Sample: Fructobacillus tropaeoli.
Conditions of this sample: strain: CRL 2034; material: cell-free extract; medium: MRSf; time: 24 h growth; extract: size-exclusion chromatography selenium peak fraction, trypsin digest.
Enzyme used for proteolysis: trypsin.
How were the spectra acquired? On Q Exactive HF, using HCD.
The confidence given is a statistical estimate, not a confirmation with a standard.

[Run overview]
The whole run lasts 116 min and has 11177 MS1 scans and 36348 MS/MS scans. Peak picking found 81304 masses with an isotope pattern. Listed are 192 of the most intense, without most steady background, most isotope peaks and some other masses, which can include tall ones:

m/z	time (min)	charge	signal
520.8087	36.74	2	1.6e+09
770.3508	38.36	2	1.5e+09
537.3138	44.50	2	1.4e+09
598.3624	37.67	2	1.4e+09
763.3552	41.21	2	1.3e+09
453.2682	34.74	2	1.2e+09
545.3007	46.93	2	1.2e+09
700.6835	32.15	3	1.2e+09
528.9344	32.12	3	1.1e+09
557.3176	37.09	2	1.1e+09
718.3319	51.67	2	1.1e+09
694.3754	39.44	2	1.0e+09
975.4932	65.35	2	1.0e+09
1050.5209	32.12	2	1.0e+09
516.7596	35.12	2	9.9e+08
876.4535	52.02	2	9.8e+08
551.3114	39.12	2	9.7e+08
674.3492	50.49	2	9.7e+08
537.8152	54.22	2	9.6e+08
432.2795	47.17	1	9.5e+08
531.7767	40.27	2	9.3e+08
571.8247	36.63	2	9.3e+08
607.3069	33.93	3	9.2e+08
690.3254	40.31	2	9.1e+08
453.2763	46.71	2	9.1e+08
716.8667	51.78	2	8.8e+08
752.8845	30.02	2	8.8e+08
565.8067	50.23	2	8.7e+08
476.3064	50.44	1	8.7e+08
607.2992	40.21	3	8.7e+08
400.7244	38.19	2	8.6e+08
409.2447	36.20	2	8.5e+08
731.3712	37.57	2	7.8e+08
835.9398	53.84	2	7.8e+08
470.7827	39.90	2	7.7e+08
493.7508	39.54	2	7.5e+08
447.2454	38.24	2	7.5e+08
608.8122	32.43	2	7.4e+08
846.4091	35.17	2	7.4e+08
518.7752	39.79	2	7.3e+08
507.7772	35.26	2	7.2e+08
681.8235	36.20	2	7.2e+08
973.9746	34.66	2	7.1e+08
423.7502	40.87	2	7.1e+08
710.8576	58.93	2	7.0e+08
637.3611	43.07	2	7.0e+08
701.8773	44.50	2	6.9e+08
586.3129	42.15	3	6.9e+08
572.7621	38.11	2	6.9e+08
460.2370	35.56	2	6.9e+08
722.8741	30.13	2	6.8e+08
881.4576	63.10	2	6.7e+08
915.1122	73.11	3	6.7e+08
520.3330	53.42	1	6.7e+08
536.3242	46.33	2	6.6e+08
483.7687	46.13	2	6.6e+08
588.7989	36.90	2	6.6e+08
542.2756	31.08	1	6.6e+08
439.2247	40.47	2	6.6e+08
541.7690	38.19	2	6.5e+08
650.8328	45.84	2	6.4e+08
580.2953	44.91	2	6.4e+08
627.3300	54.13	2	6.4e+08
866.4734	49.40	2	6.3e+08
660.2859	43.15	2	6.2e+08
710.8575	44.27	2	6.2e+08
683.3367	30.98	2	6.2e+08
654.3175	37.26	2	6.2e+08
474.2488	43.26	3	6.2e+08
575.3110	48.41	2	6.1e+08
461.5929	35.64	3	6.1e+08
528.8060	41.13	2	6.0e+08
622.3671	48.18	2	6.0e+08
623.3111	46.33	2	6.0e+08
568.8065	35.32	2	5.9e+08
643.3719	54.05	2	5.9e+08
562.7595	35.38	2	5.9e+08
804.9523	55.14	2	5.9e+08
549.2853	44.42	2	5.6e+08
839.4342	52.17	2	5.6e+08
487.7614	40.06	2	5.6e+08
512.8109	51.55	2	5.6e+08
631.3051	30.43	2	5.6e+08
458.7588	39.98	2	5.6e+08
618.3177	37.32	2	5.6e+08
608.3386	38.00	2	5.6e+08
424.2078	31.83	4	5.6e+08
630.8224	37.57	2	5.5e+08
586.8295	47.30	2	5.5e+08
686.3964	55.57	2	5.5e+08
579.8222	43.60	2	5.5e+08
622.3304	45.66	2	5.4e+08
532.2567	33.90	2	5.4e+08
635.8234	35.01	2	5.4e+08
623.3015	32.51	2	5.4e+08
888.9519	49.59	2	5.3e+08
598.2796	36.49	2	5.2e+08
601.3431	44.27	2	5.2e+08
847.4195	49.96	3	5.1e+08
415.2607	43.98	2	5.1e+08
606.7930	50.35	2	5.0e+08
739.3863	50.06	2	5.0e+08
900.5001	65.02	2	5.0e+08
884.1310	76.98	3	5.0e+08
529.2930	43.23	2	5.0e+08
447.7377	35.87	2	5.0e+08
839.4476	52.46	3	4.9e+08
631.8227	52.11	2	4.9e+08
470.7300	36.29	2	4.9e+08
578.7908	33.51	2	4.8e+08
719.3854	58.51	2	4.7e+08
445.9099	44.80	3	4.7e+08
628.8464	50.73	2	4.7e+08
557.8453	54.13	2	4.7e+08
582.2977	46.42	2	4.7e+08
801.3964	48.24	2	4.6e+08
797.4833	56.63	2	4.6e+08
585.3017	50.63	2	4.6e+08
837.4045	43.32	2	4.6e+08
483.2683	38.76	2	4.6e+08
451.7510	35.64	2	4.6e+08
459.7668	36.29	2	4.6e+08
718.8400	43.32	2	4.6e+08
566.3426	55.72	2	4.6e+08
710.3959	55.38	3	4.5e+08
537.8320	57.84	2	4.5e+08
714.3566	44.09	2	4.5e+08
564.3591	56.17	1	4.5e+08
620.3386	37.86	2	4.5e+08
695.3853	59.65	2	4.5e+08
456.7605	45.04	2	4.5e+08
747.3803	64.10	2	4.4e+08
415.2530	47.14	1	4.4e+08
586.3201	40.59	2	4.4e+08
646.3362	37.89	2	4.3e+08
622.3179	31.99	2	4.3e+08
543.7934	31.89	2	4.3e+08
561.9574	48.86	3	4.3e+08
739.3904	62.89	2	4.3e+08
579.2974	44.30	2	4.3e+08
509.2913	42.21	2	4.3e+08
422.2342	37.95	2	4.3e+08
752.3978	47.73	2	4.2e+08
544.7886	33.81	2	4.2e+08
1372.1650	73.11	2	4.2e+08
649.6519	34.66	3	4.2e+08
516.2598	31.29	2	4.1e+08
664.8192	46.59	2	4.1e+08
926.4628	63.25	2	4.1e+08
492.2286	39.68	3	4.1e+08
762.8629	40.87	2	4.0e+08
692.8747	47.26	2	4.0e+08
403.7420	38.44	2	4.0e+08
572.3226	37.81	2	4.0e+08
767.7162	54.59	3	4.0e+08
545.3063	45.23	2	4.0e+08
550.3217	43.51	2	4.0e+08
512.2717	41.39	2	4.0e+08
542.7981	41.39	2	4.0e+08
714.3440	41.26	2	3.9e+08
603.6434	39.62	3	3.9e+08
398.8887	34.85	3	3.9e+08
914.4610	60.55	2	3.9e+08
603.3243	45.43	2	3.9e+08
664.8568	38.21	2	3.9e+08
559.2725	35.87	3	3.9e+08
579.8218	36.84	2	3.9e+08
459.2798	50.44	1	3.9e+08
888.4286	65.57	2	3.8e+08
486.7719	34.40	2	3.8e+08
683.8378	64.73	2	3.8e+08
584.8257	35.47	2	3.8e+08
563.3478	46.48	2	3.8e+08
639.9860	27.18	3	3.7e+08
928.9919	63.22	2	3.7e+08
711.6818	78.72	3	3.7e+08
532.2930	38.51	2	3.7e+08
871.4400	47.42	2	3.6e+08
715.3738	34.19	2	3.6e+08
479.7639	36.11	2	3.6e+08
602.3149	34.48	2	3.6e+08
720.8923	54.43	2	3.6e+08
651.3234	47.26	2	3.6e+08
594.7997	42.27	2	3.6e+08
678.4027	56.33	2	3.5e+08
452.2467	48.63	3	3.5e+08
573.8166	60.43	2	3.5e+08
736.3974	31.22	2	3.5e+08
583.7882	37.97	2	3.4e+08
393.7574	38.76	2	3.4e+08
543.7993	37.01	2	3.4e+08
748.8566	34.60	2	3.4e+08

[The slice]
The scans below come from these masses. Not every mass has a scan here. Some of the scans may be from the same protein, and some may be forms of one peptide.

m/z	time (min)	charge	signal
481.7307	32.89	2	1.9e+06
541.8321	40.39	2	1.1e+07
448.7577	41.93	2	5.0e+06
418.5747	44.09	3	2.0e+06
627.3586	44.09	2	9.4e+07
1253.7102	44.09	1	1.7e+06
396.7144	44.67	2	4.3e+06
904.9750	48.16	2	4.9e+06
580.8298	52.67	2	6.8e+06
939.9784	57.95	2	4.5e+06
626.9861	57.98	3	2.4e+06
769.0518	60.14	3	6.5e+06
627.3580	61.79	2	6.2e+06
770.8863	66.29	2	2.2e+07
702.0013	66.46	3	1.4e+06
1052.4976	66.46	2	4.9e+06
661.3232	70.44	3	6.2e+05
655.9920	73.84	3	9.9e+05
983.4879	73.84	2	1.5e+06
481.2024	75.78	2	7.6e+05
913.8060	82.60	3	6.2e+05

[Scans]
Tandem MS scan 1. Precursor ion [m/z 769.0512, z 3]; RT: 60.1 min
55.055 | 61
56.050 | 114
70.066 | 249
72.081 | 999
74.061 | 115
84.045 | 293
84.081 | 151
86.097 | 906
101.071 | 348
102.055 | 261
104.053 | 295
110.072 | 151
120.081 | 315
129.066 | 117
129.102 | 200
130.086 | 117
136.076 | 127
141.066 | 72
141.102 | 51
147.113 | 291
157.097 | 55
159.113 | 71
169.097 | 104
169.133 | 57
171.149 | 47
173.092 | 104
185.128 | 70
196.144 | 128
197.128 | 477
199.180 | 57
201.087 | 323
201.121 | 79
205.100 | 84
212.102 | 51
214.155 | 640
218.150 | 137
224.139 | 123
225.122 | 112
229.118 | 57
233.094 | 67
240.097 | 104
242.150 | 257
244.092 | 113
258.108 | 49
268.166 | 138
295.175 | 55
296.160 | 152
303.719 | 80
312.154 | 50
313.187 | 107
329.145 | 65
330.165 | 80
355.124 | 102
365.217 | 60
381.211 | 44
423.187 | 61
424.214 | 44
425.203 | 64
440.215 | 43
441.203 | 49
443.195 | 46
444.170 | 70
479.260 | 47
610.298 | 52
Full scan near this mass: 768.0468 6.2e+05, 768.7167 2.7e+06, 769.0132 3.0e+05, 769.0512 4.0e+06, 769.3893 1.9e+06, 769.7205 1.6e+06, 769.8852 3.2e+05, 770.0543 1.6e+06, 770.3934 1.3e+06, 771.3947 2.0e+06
Likeliest peptide: not identified

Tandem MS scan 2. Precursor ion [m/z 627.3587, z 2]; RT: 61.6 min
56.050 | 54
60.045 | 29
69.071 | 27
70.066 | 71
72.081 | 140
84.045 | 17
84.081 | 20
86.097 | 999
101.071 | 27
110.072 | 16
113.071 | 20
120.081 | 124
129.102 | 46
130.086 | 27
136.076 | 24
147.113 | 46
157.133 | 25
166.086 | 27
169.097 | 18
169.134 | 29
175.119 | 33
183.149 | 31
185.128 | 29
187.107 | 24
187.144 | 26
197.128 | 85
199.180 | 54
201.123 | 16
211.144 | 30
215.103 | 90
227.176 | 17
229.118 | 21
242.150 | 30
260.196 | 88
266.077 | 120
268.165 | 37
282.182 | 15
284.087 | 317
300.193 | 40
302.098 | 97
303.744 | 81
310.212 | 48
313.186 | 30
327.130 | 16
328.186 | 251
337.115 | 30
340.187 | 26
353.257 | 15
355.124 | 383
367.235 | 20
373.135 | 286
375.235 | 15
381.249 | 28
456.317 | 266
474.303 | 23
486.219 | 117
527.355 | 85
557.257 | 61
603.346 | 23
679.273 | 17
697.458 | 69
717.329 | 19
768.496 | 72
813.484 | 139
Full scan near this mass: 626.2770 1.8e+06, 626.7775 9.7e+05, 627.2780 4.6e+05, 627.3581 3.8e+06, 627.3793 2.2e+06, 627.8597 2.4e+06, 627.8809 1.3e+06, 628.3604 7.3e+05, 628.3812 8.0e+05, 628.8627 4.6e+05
Likeliest peptide: VVDQGALDPVIK - fairly confident, 90%
From: Citrate lyase acyl carrier protein (citD, A0ABM9MMV5)
Identified fragments:
- imm(P), 70.066
- imm(V), 72.081
- imm(Q-NH3), 84.045
- imm(K-NH3), 84.081
- imm(L/I), 86.097
- imm(Q), 101.071
- y1-H2O, 129.102
- y1-NH3, 130.086
- y1, 147.113
- int GAL, 242.150
- y2, 260.196
- int PVI, 310.212
- y4, 456.317

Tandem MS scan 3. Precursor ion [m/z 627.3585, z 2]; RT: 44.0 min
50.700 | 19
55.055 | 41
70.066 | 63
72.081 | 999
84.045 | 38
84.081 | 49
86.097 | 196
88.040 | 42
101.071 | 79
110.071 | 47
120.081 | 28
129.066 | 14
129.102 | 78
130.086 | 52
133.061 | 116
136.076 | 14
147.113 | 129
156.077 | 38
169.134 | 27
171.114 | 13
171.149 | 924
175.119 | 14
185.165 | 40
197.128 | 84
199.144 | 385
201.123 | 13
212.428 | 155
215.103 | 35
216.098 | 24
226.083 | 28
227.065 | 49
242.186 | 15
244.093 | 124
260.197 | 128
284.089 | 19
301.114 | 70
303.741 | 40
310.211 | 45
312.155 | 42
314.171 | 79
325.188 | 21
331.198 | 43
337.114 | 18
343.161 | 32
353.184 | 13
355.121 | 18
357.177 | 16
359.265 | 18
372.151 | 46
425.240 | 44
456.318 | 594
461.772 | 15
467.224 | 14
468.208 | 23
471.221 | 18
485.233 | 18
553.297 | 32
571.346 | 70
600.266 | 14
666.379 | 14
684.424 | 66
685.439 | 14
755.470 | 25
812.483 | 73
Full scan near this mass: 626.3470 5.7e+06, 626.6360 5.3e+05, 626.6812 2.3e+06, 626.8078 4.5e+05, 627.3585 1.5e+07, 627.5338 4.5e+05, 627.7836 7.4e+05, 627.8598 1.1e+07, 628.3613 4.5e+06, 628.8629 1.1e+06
Same precursor as scan 2, but 18 min earlier. Recurring here: scan 2's y1, y2 and y4.
Likeliest peptide: VVDQGALDPVIK - confident, 99%
From: Citrate lyase acyl carrier protein (citD, A0ABM9MMV5)
Identified fragments:
- imm(P), 70.066
- imm(V), 72.081
- imm(Q-NH3), 84.045
- imm(K-NH3), 84.081
- imm(L/I), 86.097
- imm(D), 88.040
- imm(Q), 101.071
- int GA, 129.066
- y1-H2O, 129.102
- y1-NH3, 130.086
- y1, 147.113
- int PV-CO, 169.134
- a2, 171.149
- int PV, 197.128
- b2, 199.144
- int VD, 215.103
- int DQ-CO, 216.098
- y2-H2O, 242.186
- int DQ, 244.093
- y2, 260.197
- int DQG, 301.114
- int PVI, 310.211
- int DPV, 312.155
- b3, 314.171
- int VDQ, 343.161
- int GALD, 357.177
- y3, 359.265
- int DQGA, 372.151
- int LDPV, 425.240
- y4, 456.318
- y9-H2O²⁺, 461.772
- y5, 571.346
- y6, 684.424
- y7, 755.470
- y8, 812.483

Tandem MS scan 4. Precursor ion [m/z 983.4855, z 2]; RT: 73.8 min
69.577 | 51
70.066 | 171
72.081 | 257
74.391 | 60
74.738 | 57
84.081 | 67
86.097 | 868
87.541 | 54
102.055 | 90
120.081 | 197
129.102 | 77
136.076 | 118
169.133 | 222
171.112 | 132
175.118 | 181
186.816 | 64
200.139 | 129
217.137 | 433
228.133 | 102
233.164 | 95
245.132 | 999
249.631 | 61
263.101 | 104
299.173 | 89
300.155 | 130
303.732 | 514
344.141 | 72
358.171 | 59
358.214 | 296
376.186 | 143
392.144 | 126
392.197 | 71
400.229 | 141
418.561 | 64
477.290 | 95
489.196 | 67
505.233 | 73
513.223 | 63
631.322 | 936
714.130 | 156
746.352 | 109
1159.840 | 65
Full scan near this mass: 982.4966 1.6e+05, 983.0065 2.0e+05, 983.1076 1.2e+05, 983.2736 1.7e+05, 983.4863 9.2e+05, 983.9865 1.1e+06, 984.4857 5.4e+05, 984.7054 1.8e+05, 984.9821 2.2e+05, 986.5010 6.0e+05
Likeliest peptide: LMLFDEVTASLDPEMVR - fairly confident, 90%
From: ATPase component (GlnQ) (FTRO_0070030, A0A3F3H4I4)
Identified fragments:
- imm(P), 70.066
- imm(V), 72.081
- imm(L/I), 86.097
- imm(E), 102.055
- imm(F), 120.081
- y1, 175.118
- a2, 217.137
- b2, 245.132
- int FD, 263.101
- b3, 358.214
- int LFD, 376.186
- int FDE, 392.144
- int MLF, 392.197
- y5, 631.322
- y6, 746.352

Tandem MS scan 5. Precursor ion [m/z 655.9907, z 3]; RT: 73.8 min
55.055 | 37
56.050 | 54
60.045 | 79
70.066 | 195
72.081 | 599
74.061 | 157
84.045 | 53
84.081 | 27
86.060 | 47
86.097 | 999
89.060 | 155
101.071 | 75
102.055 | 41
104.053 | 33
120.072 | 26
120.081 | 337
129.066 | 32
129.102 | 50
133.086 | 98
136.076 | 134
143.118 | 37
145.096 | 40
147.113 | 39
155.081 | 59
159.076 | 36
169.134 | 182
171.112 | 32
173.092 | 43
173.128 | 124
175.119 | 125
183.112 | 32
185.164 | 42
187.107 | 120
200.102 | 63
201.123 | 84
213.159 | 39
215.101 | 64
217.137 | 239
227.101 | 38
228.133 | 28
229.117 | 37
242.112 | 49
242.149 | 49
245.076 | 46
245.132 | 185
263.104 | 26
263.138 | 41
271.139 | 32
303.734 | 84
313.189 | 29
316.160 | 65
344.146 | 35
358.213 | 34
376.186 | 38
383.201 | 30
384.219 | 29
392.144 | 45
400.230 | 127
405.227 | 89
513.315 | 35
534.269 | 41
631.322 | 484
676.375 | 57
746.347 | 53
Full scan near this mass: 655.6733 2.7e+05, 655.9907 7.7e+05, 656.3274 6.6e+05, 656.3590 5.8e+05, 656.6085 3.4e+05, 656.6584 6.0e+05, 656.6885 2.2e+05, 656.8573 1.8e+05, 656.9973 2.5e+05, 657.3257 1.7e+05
The same neutral mass as scan 4, in a different charge state and at about the same time. Recurring here: scan 4's b2, b3, y1, y5 and y6.
Likeliest peptide: LMLFDEVTASLDPEMVR - fairly confident, 90%
From: ATPase component (GlnQ) (FTRO_0070030, A0A3F3H4I4)
Identified fragments:
- imm(S), 60.045
- imm(P), 70.066
- imm(V), 72.081
- imm(T), 74.061
- imm(E-H2O), 84.045
- imm(L/I), 86.097
- imm(E), 102.055
- imm(M), 104.053
- imm(F), 120.081
- int TA-CO, 145.096
- int TA-H2O, 155.081
- int AS, 159.076
- int TA, 173.092
- int VT-CO, 173.128
- y1, 175.119
- int VT-H2O, 183.112
- int VT, 201.123
- a2, 217.137
- int PE, 227.101
- int EV, 229.117
- int DE, 245.076
- b2, 245.132
- int FD, 263.104
- int DEV, 344.146
- b3, 358.213
- int LFD, 376.186
- int FDE, 392.144
- y3, 405.227
- y4, 534.269
- y5, 631.322
- y6, 746.347

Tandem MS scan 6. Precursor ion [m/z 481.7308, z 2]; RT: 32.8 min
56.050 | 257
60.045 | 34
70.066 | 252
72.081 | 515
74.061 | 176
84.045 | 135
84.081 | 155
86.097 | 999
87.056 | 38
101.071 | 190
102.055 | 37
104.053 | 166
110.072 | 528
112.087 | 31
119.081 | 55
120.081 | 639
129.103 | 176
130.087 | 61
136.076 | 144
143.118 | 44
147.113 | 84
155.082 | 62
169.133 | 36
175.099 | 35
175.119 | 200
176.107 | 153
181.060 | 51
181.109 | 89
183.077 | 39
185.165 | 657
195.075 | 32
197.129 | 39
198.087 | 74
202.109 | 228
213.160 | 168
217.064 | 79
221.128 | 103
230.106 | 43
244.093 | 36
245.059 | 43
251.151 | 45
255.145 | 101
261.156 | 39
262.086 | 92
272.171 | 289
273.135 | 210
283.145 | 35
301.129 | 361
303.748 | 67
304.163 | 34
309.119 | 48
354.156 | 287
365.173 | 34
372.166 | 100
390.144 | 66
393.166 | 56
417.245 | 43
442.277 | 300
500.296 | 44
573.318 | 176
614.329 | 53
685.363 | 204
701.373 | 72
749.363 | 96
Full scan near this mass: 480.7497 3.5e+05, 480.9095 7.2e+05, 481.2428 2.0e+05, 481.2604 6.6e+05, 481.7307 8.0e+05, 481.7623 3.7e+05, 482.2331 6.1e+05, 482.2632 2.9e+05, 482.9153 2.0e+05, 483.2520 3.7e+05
Likeliest peptide: M[+15.9949]NQMGLPR - doubtful, 35%; or TGGAQTQDGK - doubtful, 30%; or other - doubtful, 35%
From: DNA-directed RNA polymerase subunit beta' (rpoC, A0A3F3H2A3), if the peptide is right
Identified fragments (top candidate):
- imm(P), 70.066
- imm(Q-NH3), 84.045
- imm(L/I), 86.097
- imm(N), 87.056
- imm(Q), 101.071
- imm(M), 104.053
- imm(R-NH3), 112.087
- y1, 175.119
- b2-CH4SO, 198.087
- b2-NH3, 245.059
- y2-NH3, 255.145
- b2, 262.086
- y2, 272.171
- b3, 390.144
- y4, 442.277
- y5, 573.318
- y6, 701.373

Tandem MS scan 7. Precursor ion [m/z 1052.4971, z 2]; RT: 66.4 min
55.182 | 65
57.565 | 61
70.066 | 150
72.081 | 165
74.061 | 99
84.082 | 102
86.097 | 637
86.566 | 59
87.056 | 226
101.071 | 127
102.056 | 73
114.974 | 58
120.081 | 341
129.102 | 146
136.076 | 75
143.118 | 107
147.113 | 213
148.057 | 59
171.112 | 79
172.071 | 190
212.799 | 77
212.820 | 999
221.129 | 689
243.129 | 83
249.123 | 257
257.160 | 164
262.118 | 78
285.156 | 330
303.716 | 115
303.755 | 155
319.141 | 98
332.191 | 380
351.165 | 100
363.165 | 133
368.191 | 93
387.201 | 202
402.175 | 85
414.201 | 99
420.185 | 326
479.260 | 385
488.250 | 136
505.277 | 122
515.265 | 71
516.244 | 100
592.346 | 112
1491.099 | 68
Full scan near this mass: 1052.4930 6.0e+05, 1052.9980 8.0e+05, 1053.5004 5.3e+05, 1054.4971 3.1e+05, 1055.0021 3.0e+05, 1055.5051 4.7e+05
Likeliest peptide: TFNGLESFDSGDLEIFGQK - fairly confident, 90%
From: ATPase component (GlnQ) (FTRO_0070030, A0A3F3H4I4)
Identified fragments:
- a1, 74.061
- imm(K-NH3), 84.082
- imm(L/I), 86.097
- imm(N), 87.056
- imm(Q), 101.071
- imm(E), 102.056
- imm(F), 120.081
- y1-H2O, 129.102
- int GL-CO, 143.118
- y1, 147.113
- int GL, 171.112
- int NG, 172.071
- a2, 221.129
- b2, 249.123
- y2-H2O, 257.160
- int FN, 262.118
- int NGL, 285.156
- int FNG, 319.141
- y3, 332.191
- b3, 363.165
- b4-H2O, 402.175
- b4, 420.185
- y4, 479.260
- b5-NH3, 516.244
- y5, 592.346

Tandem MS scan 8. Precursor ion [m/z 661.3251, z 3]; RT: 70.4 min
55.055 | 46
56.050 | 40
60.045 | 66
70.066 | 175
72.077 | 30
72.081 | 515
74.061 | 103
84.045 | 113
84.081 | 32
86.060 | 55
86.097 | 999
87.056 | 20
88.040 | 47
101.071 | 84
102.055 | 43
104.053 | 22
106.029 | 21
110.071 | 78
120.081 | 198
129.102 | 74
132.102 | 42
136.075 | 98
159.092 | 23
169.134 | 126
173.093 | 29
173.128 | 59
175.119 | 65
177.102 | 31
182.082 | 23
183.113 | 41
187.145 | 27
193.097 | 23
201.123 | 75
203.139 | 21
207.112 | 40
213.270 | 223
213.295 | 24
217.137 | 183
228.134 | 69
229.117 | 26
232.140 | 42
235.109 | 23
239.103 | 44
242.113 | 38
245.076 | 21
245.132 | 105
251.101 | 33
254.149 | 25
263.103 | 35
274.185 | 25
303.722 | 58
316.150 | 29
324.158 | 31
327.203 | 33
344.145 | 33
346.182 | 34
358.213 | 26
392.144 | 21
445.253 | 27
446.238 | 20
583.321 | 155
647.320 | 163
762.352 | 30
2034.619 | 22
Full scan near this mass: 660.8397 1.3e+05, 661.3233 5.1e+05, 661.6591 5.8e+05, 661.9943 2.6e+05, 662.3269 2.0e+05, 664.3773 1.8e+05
Relative to scan 4, this peptide measures about 16.00 Da heavier. The peaks in common include that scan's b2, b3 and y1. Shifted by that mass: scan 4's y5 to 647.320, y6 to 762.352.
Likeliest peptide: LMLFDEVTASLDPEM[+15.9949]VR - fairly confident, 90%
From: ATPase component (GlnQ) (FTRO_0070030, A0A3F3H4I4)
Identified fragments:
- imm(S), 60.045
- imm(P), 70.066
- imm(V), 72.081
- imm(T), 74.061
- imm(E-H2O), 84.045
- imm(L/I), 86.097
- imm(D), 88.040
- imm(E), 102.055
- imm(M), 104.053
- imm(F), 120.081
- int TA, 173.093
- int VT-CO, 173.128
- y1, 175.119
- int VT-H2O, 183.113
- int VT, 201.123
- a2, 217.137
- int EV, 229.117
- int FD-CO, 235.109
- int DE, 245.076
- b2, 245.132
- int FD, 263.103
- y2, 274.185
- int SLD, 316.150
- y5²⁺, 324.158
- int DEV, 344.145
- b3, 358.213
- int FDE, 392.144
- y5-CH4SO, 583.321
- y5, 647.320
- y6, 762.352

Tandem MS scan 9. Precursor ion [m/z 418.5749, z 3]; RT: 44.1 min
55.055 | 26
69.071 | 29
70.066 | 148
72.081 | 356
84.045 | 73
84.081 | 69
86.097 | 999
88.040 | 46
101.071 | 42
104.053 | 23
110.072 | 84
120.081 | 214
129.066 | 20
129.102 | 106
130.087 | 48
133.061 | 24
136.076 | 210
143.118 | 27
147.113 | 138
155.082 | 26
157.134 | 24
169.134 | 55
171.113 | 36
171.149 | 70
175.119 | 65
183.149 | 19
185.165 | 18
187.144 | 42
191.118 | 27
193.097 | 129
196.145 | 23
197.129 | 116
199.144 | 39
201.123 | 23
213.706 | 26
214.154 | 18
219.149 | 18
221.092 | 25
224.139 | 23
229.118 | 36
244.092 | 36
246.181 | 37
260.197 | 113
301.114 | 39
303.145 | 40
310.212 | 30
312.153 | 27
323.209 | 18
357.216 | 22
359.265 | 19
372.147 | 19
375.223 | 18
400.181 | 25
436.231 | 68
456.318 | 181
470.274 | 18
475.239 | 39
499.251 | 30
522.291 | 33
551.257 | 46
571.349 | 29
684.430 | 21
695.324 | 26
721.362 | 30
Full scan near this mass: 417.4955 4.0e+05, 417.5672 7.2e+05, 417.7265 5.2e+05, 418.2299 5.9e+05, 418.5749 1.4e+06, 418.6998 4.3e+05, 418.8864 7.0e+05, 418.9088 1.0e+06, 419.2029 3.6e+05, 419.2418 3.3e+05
The same neutral mass as scan 2, at another charge, but 18 min earlier. The peaks in common include that scan's y1, y2 and y4.
Likeliest peptide: VVDQGALDPVIK - confident, 99%
From: Citrate lyase acyl carrier protein (citD, A0ABM9MMV5)
Identified fragments:
- imm(P), 70.066
- imm(V), 72.081
- imm(Q-NH3), 84.045
- imm(K-NH3), 84.081
- imm(L/I), 86.097
- imm(D), 88.040
- imm(Q), 101.071
- int GA, 129.066
- y1-H2O, 129.102
- y1-NH3, 130.087
- y1, 147.113
- int PV-CO, 169.134
- a2, 171.149
- int PV, 197.129
- b2, 199.144
- int LD-CO, 201.123
- int LD, 229.118
- int DQ, 244.092
- y2, 260.197
- int DQG, 301.114
- int PVI, 310.212
- int DPV, 312.153
- y3, 359.265
- int VDQG, 400.181
- y4, 456.318
- b5, 499.251
- y5, 571.349
- y6, 684.430

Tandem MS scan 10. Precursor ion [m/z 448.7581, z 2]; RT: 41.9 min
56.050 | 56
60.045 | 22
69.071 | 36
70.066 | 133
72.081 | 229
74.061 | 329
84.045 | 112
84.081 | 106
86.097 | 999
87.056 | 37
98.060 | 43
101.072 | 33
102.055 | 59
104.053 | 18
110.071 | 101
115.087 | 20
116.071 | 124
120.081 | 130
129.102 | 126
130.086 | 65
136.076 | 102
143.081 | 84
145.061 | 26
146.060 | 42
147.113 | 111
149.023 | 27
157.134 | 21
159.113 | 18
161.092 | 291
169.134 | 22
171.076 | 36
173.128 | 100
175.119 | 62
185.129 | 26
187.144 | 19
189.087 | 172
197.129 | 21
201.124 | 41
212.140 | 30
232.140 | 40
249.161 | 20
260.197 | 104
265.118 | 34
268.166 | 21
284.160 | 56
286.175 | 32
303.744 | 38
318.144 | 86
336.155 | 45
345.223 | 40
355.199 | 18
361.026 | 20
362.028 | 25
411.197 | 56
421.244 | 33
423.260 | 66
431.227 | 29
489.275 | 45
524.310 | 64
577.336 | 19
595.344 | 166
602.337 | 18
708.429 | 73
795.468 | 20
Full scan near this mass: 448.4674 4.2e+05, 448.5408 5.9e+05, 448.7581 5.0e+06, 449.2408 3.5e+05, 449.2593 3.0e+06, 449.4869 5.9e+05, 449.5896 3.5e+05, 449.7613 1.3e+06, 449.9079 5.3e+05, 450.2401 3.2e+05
Likeliest peptide: TSIATYLK - confident, 99%
From: Guanylate kinase (gmk2, A0A3F3H131)
Identified fragments:
- imm(S), 60.045
- a1, 74.061
- imm(K-NH3), 84.081
- imm(L/I), 86.097
- y1-H2O, 129.102
- y1-NH3, 130.086
- imm(Y), 136.076
- y1, 147.113
- int IA-CO, 157.134
- a2, 161.092
- b2-H2O, 171.076
- int SI-CO, 173.128
- int IA, 185.129
- b2, 189.087
- int SI, 201.124
- y2, 260.197
- int TY, 265.118
- int IAT-H2O, 268.166
- b3-H2O, 284.160
- int IAT, 286.175
- int ATY-H2O, 318.144
- int ATY, 336.155
- b4-H2O, 355.199
- y3, 423.260
- y4, 524.310
- y5-H2O, 577.336
- y5, 595.344
- y6, 708.429
- y7, 795.468

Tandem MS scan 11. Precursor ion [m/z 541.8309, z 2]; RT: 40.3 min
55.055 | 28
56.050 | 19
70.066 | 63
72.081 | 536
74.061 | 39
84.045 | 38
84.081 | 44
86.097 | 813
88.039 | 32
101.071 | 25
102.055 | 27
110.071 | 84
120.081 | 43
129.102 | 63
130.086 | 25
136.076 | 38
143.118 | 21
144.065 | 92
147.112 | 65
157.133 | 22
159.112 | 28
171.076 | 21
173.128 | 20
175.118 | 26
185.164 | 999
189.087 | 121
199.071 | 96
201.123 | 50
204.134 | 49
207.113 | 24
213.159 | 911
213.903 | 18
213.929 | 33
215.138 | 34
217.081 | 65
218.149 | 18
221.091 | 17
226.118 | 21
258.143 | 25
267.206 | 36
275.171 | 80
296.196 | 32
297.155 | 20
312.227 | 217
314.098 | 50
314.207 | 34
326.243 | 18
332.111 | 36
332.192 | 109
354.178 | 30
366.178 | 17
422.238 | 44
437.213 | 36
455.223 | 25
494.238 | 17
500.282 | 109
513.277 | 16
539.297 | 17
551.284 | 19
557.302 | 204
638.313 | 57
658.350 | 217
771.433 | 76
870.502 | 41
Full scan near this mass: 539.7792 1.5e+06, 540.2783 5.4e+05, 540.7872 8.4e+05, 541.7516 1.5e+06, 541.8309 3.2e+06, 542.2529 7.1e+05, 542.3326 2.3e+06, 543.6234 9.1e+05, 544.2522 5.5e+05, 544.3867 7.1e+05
Likeliest peptide: VIVLTGPAGAGK - confident, 99%
From: Guanylate kinase (gmk2, A0A3F3H131)
Identified fragments:
- imm(P), 70.066
- imm(V), 72.081
- imm(T), 74.061
- imm(K-NH3), 84.081
- imm(L/I), 86.097
- y1-H2O, 129.102
- y1-NH3, 130.086
- y1, 147.112
- a2, 185.164
- y2, 204.134
- b2, 213.159
- int LT, 215.138
- int GPA, 226.118
- y3-NH3, 258.143
- y3, 275.171
- int VLT-H2O, 296.196
- int PAGA, 297.155
- b3, 312.227
- int VLT, 314.207
- int IVL, 326.243
- y4, 332.192
- int PAGAG, 354.178
- y6, 500.282
- y7, 557.302
- y8, 658.350
- y9, 771.433
- y10, 870.502
Likely interfering peptide: DTDLSEFGAK [z=2] - b2 217.081, y2 218.149, b3 332.111, y4 422.238, y5 551.284, y6 638.313

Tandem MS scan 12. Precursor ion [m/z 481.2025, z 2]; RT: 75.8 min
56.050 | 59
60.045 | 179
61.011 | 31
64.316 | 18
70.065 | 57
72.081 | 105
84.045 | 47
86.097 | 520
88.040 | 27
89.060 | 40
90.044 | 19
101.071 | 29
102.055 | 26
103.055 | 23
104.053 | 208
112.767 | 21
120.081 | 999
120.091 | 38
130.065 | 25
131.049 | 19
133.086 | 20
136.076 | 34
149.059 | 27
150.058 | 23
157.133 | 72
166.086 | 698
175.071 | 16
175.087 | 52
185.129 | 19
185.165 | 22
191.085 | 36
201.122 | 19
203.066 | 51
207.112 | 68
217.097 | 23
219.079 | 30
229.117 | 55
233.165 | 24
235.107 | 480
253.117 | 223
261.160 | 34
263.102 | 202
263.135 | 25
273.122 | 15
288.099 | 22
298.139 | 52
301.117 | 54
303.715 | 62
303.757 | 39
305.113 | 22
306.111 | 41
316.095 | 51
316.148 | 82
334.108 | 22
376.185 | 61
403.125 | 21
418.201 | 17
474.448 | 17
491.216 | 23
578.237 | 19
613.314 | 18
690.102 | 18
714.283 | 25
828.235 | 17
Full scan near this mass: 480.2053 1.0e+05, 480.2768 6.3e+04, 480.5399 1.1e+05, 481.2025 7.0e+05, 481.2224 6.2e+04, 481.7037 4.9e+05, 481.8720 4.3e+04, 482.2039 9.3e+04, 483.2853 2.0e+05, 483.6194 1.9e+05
Likeliest peptide: DFLDSMSF - leaning, 80%; or other - doubtful, 20%
From: ATPase component (GlnQ) (FTRO_0070030, A0A3F3H4I4), if the peptide is right
Identified fragments:
- imm(S), 60.045
- imm(L/I), 86.097
- a1, 88.040
- imm(M), 104.053
- imm(F), 120.081
- y1, 166.086
- int DS-CO, 175.071
- int SM-CO, 191.085
- int LD-CO, 201.122
- int DS, 203.066
- int SM, 219.079
- int LD, 229.117
- int FL-CO, 233.165
- a2, 235.107
- y2, 253.117
- int FL, 261.160
- b2, 263.102
- int SMS-H2O, 288.099
- int LDS-H2O, 298.139
- int SMS, 306.111
- int DSM-H2O, 316.095
- int LDS, 316.148
- int DSM, 334.108
- b3, 376.185
- b4, 491.216

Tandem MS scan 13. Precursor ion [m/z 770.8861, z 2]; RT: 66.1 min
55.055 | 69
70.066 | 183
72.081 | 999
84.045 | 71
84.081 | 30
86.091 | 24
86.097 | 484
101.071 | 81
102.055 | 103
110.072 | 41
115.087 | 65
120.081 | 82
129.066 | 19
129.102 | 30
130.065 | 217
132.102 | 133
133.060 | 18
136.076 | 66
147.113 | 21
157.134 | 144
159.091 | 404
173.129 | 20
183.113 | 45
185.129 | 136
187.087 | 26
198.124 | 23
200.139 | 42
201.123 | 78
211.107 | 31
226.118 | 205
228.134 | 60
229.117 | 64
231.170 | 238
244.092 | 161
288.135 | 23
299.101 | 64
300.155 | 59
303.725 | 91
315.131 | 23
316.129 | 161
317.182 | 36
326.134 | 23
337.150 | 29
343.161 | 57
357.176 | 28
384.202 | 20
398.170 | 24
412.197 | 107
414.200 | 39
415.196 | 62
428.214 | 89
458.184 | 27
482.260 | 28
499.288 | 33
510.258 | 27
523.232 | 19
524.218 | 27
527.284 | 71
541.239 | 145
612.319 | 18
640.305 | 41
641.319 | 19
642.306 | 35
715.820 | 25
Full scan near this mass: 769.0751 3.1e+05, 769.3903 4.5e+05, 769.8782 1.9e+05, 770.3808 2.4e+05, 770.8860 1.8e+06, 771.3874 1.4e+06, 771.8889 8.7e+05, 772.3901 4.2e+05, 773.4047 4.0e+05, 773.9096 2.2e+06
Likeliest peptide: ALDQVDQPQWEVL - confident, 99%
From: Citrate lyase acyl carrier protein (citD, A0ABM9MMV5)
Identified fragments:
- imm(P), 70.066
- imm(V), 72.081
- imm(E-H2O), 84.045
- imm(L/I), 86.097
- imm(Q), 101.071
- imm(E), 102.055
- y1, 132.102
- a2, 157.134
- imm(W), 159.091
- b2, 185.129
- int QP-CO, 198.124
- int QV-CO, 200.139
- int LD-CO, 201.123
- int QP, 226.118
- int QV, 228.134
- int LD, 229.117
- y2, 231.170
- int DQ, 244.092
- int WE-CO, 288.135
- b3, 300.155
- int WE, 316.129
- int DQV, 343.161
- int LDQ, 357.176
- int PQW, 412.197
- int WEV, 415.196
- b4, 428.214
- a5, 499.288
- b5-NH3, 510.258
- b5, 527.284
- int PQWE, 541.239
- int PQWEV, 640.305
- b6, 642.306

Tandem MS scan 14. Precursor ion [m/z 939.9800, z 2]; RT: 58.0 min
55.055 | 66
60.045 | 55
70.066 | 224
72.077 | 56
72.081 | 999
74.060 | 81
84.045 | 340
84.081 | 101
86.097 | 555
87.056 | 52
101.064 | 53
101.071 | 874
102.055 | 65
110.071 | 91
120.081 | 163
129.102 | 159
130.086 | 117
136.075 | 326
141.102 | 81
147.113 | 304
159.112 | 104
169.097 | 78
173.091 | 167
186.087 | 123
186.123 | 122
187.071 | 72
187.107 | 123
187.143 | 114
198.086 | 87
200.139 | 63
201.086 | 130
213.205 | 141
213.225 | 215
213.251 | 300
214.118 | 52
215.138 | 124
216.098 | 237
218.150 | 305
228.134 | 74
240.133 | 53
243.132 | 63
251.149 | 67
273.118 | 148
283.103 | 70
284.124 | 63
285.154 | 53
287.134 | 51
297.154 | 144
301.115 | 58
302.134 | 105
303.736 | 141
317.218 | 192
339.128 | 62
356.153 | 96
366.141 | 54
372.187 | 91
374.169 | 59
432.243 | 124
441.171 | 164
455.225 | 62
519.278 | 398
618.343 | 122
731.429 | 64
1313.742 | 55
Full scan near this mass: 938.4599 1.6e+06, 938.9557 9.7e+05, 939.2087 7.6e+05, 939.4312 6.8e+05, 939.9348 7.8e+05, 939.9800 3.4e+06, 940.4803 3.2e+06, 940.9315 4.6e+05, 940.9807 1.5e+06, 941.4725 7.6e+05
Likeliest peptide: VSQGTNGLEFDLVSDVAK - confident, 99%
From: Citrate lyase acyl carrier protein (citD, A0ABM9MMV5)
Identified fragments:
- imm(S), 60.045
- imm(V), 72.081
- imm(T), 74.060
- imm(E-H2O), 84.045
- imm(K-NH3), 84.081
- imm(L/I), 86.097
- imm(N), 87.056
- imm(Q), 101.071
- imm(E), 102.055
- imm(F), 120.081
- y1-H2O, 129.102
- y1-NH3, 130.086
- y1, 147.113
- a2, 159.112
- b2-H2O, 169.097
- b2, 187.107
- y2-H2O, 200.139
- y2, 218.150
- int SQG, 273.118
- int VSD-H2O, 284.124
- int NGL, 285.154
- int QGT, 287.134
- b3-H2O, 297.154
- int VSD, 302.134
- y3, 317.218
- b4, 372.187
- int SQGT, 374.169
- y4, 432.243
- b5-H2O, 455.225
- y5, 519.278
- y6, 618.343
- y7, 731.429

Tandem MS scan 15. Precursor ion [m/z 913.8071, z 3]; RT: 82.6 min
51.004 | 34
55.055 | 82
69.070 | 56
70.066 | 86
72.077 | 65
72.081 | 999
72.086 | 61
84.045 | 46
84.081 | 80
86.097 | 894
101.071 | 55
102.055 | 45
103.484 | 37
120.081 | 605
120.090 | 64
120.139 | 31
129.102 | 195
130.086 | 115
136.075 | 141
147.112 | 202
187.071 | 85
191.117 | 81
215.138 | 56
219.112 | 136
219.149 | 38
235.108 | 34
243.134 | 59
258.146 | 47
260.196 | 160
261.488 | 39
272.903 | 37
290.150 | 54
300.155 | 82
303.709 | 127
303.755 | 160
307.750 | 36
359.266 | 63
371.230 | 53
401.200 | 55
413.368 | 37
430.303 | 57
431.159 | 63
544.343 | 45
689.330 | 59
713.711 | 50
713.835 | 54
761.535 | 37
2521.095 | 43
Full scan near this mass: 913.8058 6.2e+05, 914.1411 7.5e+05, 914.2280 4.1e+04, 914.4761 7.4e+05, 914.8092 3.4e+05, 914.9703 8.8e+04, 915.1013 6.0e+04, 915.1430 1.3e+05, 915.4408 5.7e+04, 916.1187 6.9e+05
Likeliest peptide: QFGDQIQATIEGVFAAYDIQNAVIK - fairly confident, 90%
From: Citrate lyase acyl carrier protein (citD, A0ABM9MMV5)
Identified fragments:
- imm(V), 72.081
- imm(E-H2O), 84.045
- imm(K-NH3), 84.081
- imm(L/I), 86.097
- a1, 101.071
- imm(E), 102.055
- imm(F), 120.081
- y1-H2O, 129.102
- y1-NH3, 130.086
- imm(Y), 136.075
- y1, 147.112
- int EG, 187.071
- int FA-CO, 191.117
- int TI, 215.138
- int FA, 219.112
- int AY, 235.108
- int IE, 243.134
- y2, 260.196
- int FAA, 290.150
- int IEG, 300.155
- y3, 359.266
- int TIEG, 401.200
- y4, 430.303
- b4-NH3, 431.159
- y5, 544.343
- b6, 689.330

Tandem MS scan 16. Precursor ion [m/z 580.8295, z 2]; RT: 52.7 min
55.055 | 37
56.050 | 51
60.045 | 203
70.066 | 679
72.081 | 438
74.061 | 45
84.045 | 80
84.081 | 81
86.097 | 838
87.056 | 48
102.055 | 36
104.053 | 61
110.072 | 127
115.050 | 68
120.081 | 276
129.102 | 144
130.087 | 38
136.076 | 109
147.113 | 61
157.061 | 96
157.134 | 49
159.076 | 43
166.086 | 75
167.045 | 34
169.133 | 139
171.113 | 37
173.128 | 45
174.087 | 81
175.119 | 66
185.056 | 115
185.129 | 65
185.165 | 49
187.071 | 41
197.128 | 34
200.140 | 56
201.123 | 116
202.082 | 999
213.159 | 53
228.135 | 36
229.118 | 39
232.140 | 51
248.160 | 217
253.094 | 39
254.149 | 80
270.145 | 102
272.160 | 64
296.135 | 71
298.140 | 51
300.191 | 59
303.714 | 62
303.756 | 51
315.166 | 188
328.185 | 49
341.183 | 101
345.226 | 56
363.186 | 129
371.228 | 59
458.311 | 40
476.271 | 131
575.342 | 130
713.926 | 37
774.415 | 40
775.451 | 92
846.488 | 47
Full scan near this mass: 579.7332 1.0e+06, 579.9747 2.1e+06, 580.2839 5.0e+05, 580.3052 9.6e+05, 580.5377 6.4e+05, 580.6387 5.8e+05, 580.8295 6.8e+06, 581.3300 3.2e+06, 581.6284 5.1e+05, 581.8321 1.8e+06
Likeliest peptide: SNLASIVLDTK - confident, 99%
From: Guanylate kinase (gmk2, A0A3F3H131)
Identified fragments:
- a1, 60.045
- imm(V), 72.081
- imm(T), 74.061
- imm(K-NH3), 84.081
- imm(L/I), 86.097
- imm(N), 87.056
- y1-H2O, 129.102
- y1-NH3, 130.087
- y1, 147.113
- int LA-CO, 157.134
- int AS, 159.076
- int SI-CO, 173.128
- a2, 174.087
- b2-NH3, 185.056
- int LA, 185.129
- int IV-CO, 185.165
- int NL-CO, 200.140
- int SI, 201.123
- b2, 202.082
- int IV, 213.159
- int NL, 228.135
- int LD, 229.118
- y2, 248.160
- int LAS-H2O, 254.149
- int LAS, 272.160
- b3-NH3, 298.140
- int SIV, 300.191
- b3, 315.166
- int VLD, 328.185
- y3, 363.186
- int ASIV, 371.228
- y4, 476.271
- y5, 575.342
- y7, 775.451
- y8, 846.488

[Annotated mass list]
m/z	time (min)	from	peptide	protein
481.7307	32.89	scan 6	M[+15.9949]NQMGLPR (only a guess)	rpoC, if the peptide is right
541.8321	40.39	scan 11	VIVLTGPAGAGK	gmk2
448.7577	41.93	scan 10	TSIATYLK	gmk2
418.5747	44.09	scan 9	VVDQGALDPVIK	citD
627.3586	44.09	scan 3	VVDQGALDPVIK	citD
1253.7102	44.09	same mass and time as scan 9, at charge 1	VVDQGALDPVIK	citD
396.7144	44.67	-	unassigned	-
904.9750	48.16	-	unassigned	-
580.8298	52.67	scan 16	SNLASIVLDTK	gmk2
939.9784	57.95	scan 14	VSQGTNGLEFDLVSDVAK	citD
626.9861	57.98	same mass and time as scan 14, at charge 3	VSQGTNGLEFDLVSDVAK	citD
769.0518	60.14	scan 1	unassigned	-
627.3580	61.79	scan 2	VVDQGALDPVIK	citD
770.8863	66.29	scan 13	ALDQVDQPQWEVL	citD
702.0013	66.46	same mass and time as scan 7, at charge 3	TFNGLESFDSGDLEIFGQK	ATPase component (GlnQ) (A0A3F3H4I4)
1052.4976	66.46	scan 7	TFNGLESFDSGDLEIFGQK	ATPase component (GlnQ) (A0A3F3H4I4)
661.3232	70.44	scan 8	LMLFDEVTASLDPEM[+15.9949]VR	ATPase component (GlnQ) (A0A3F3H4I4)
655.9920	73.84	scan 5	LMLFDEVTASLDPEMVR	ATPase component (GlnQ) (A0A3F3H4I4)
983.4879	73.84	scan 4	LMLFDEVTASLDPEMVR	ATPase component (GlnQ) (A0A3F3H4I4)
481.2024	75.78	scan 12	DFLDSMSF (uncertain)	ATPase component (GlnQ) (A0A3F3H4I4), if the peptide is right
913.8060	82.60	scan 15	QFGDQIQATIEGVFAAYDIQNAVIK	citD

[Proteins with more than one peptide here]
- Scans 2, 3, 9, 13, 14 and 15: 4 peptides of Citrate lyase acyl carrier protein (citD, A0ABM9MMV5). These scans cover residues 21-75 and 85-97 of its 97 residues.
- Scans 4, 5, 7 and 8: 2 peptides of ATPase component (GlnQ) (FTRO_0070030, A0A3F3H4I4). These scans cover residues 50-68 and 162-178 of its 246 residues. Scan 12 may belong here too.
- Scans 10, 11 and 16: 3 peptides of Guanylate kinase (gmk2, A0A3F3H131). These scans cover residues 10-29 and 93-103 of its 187 residues.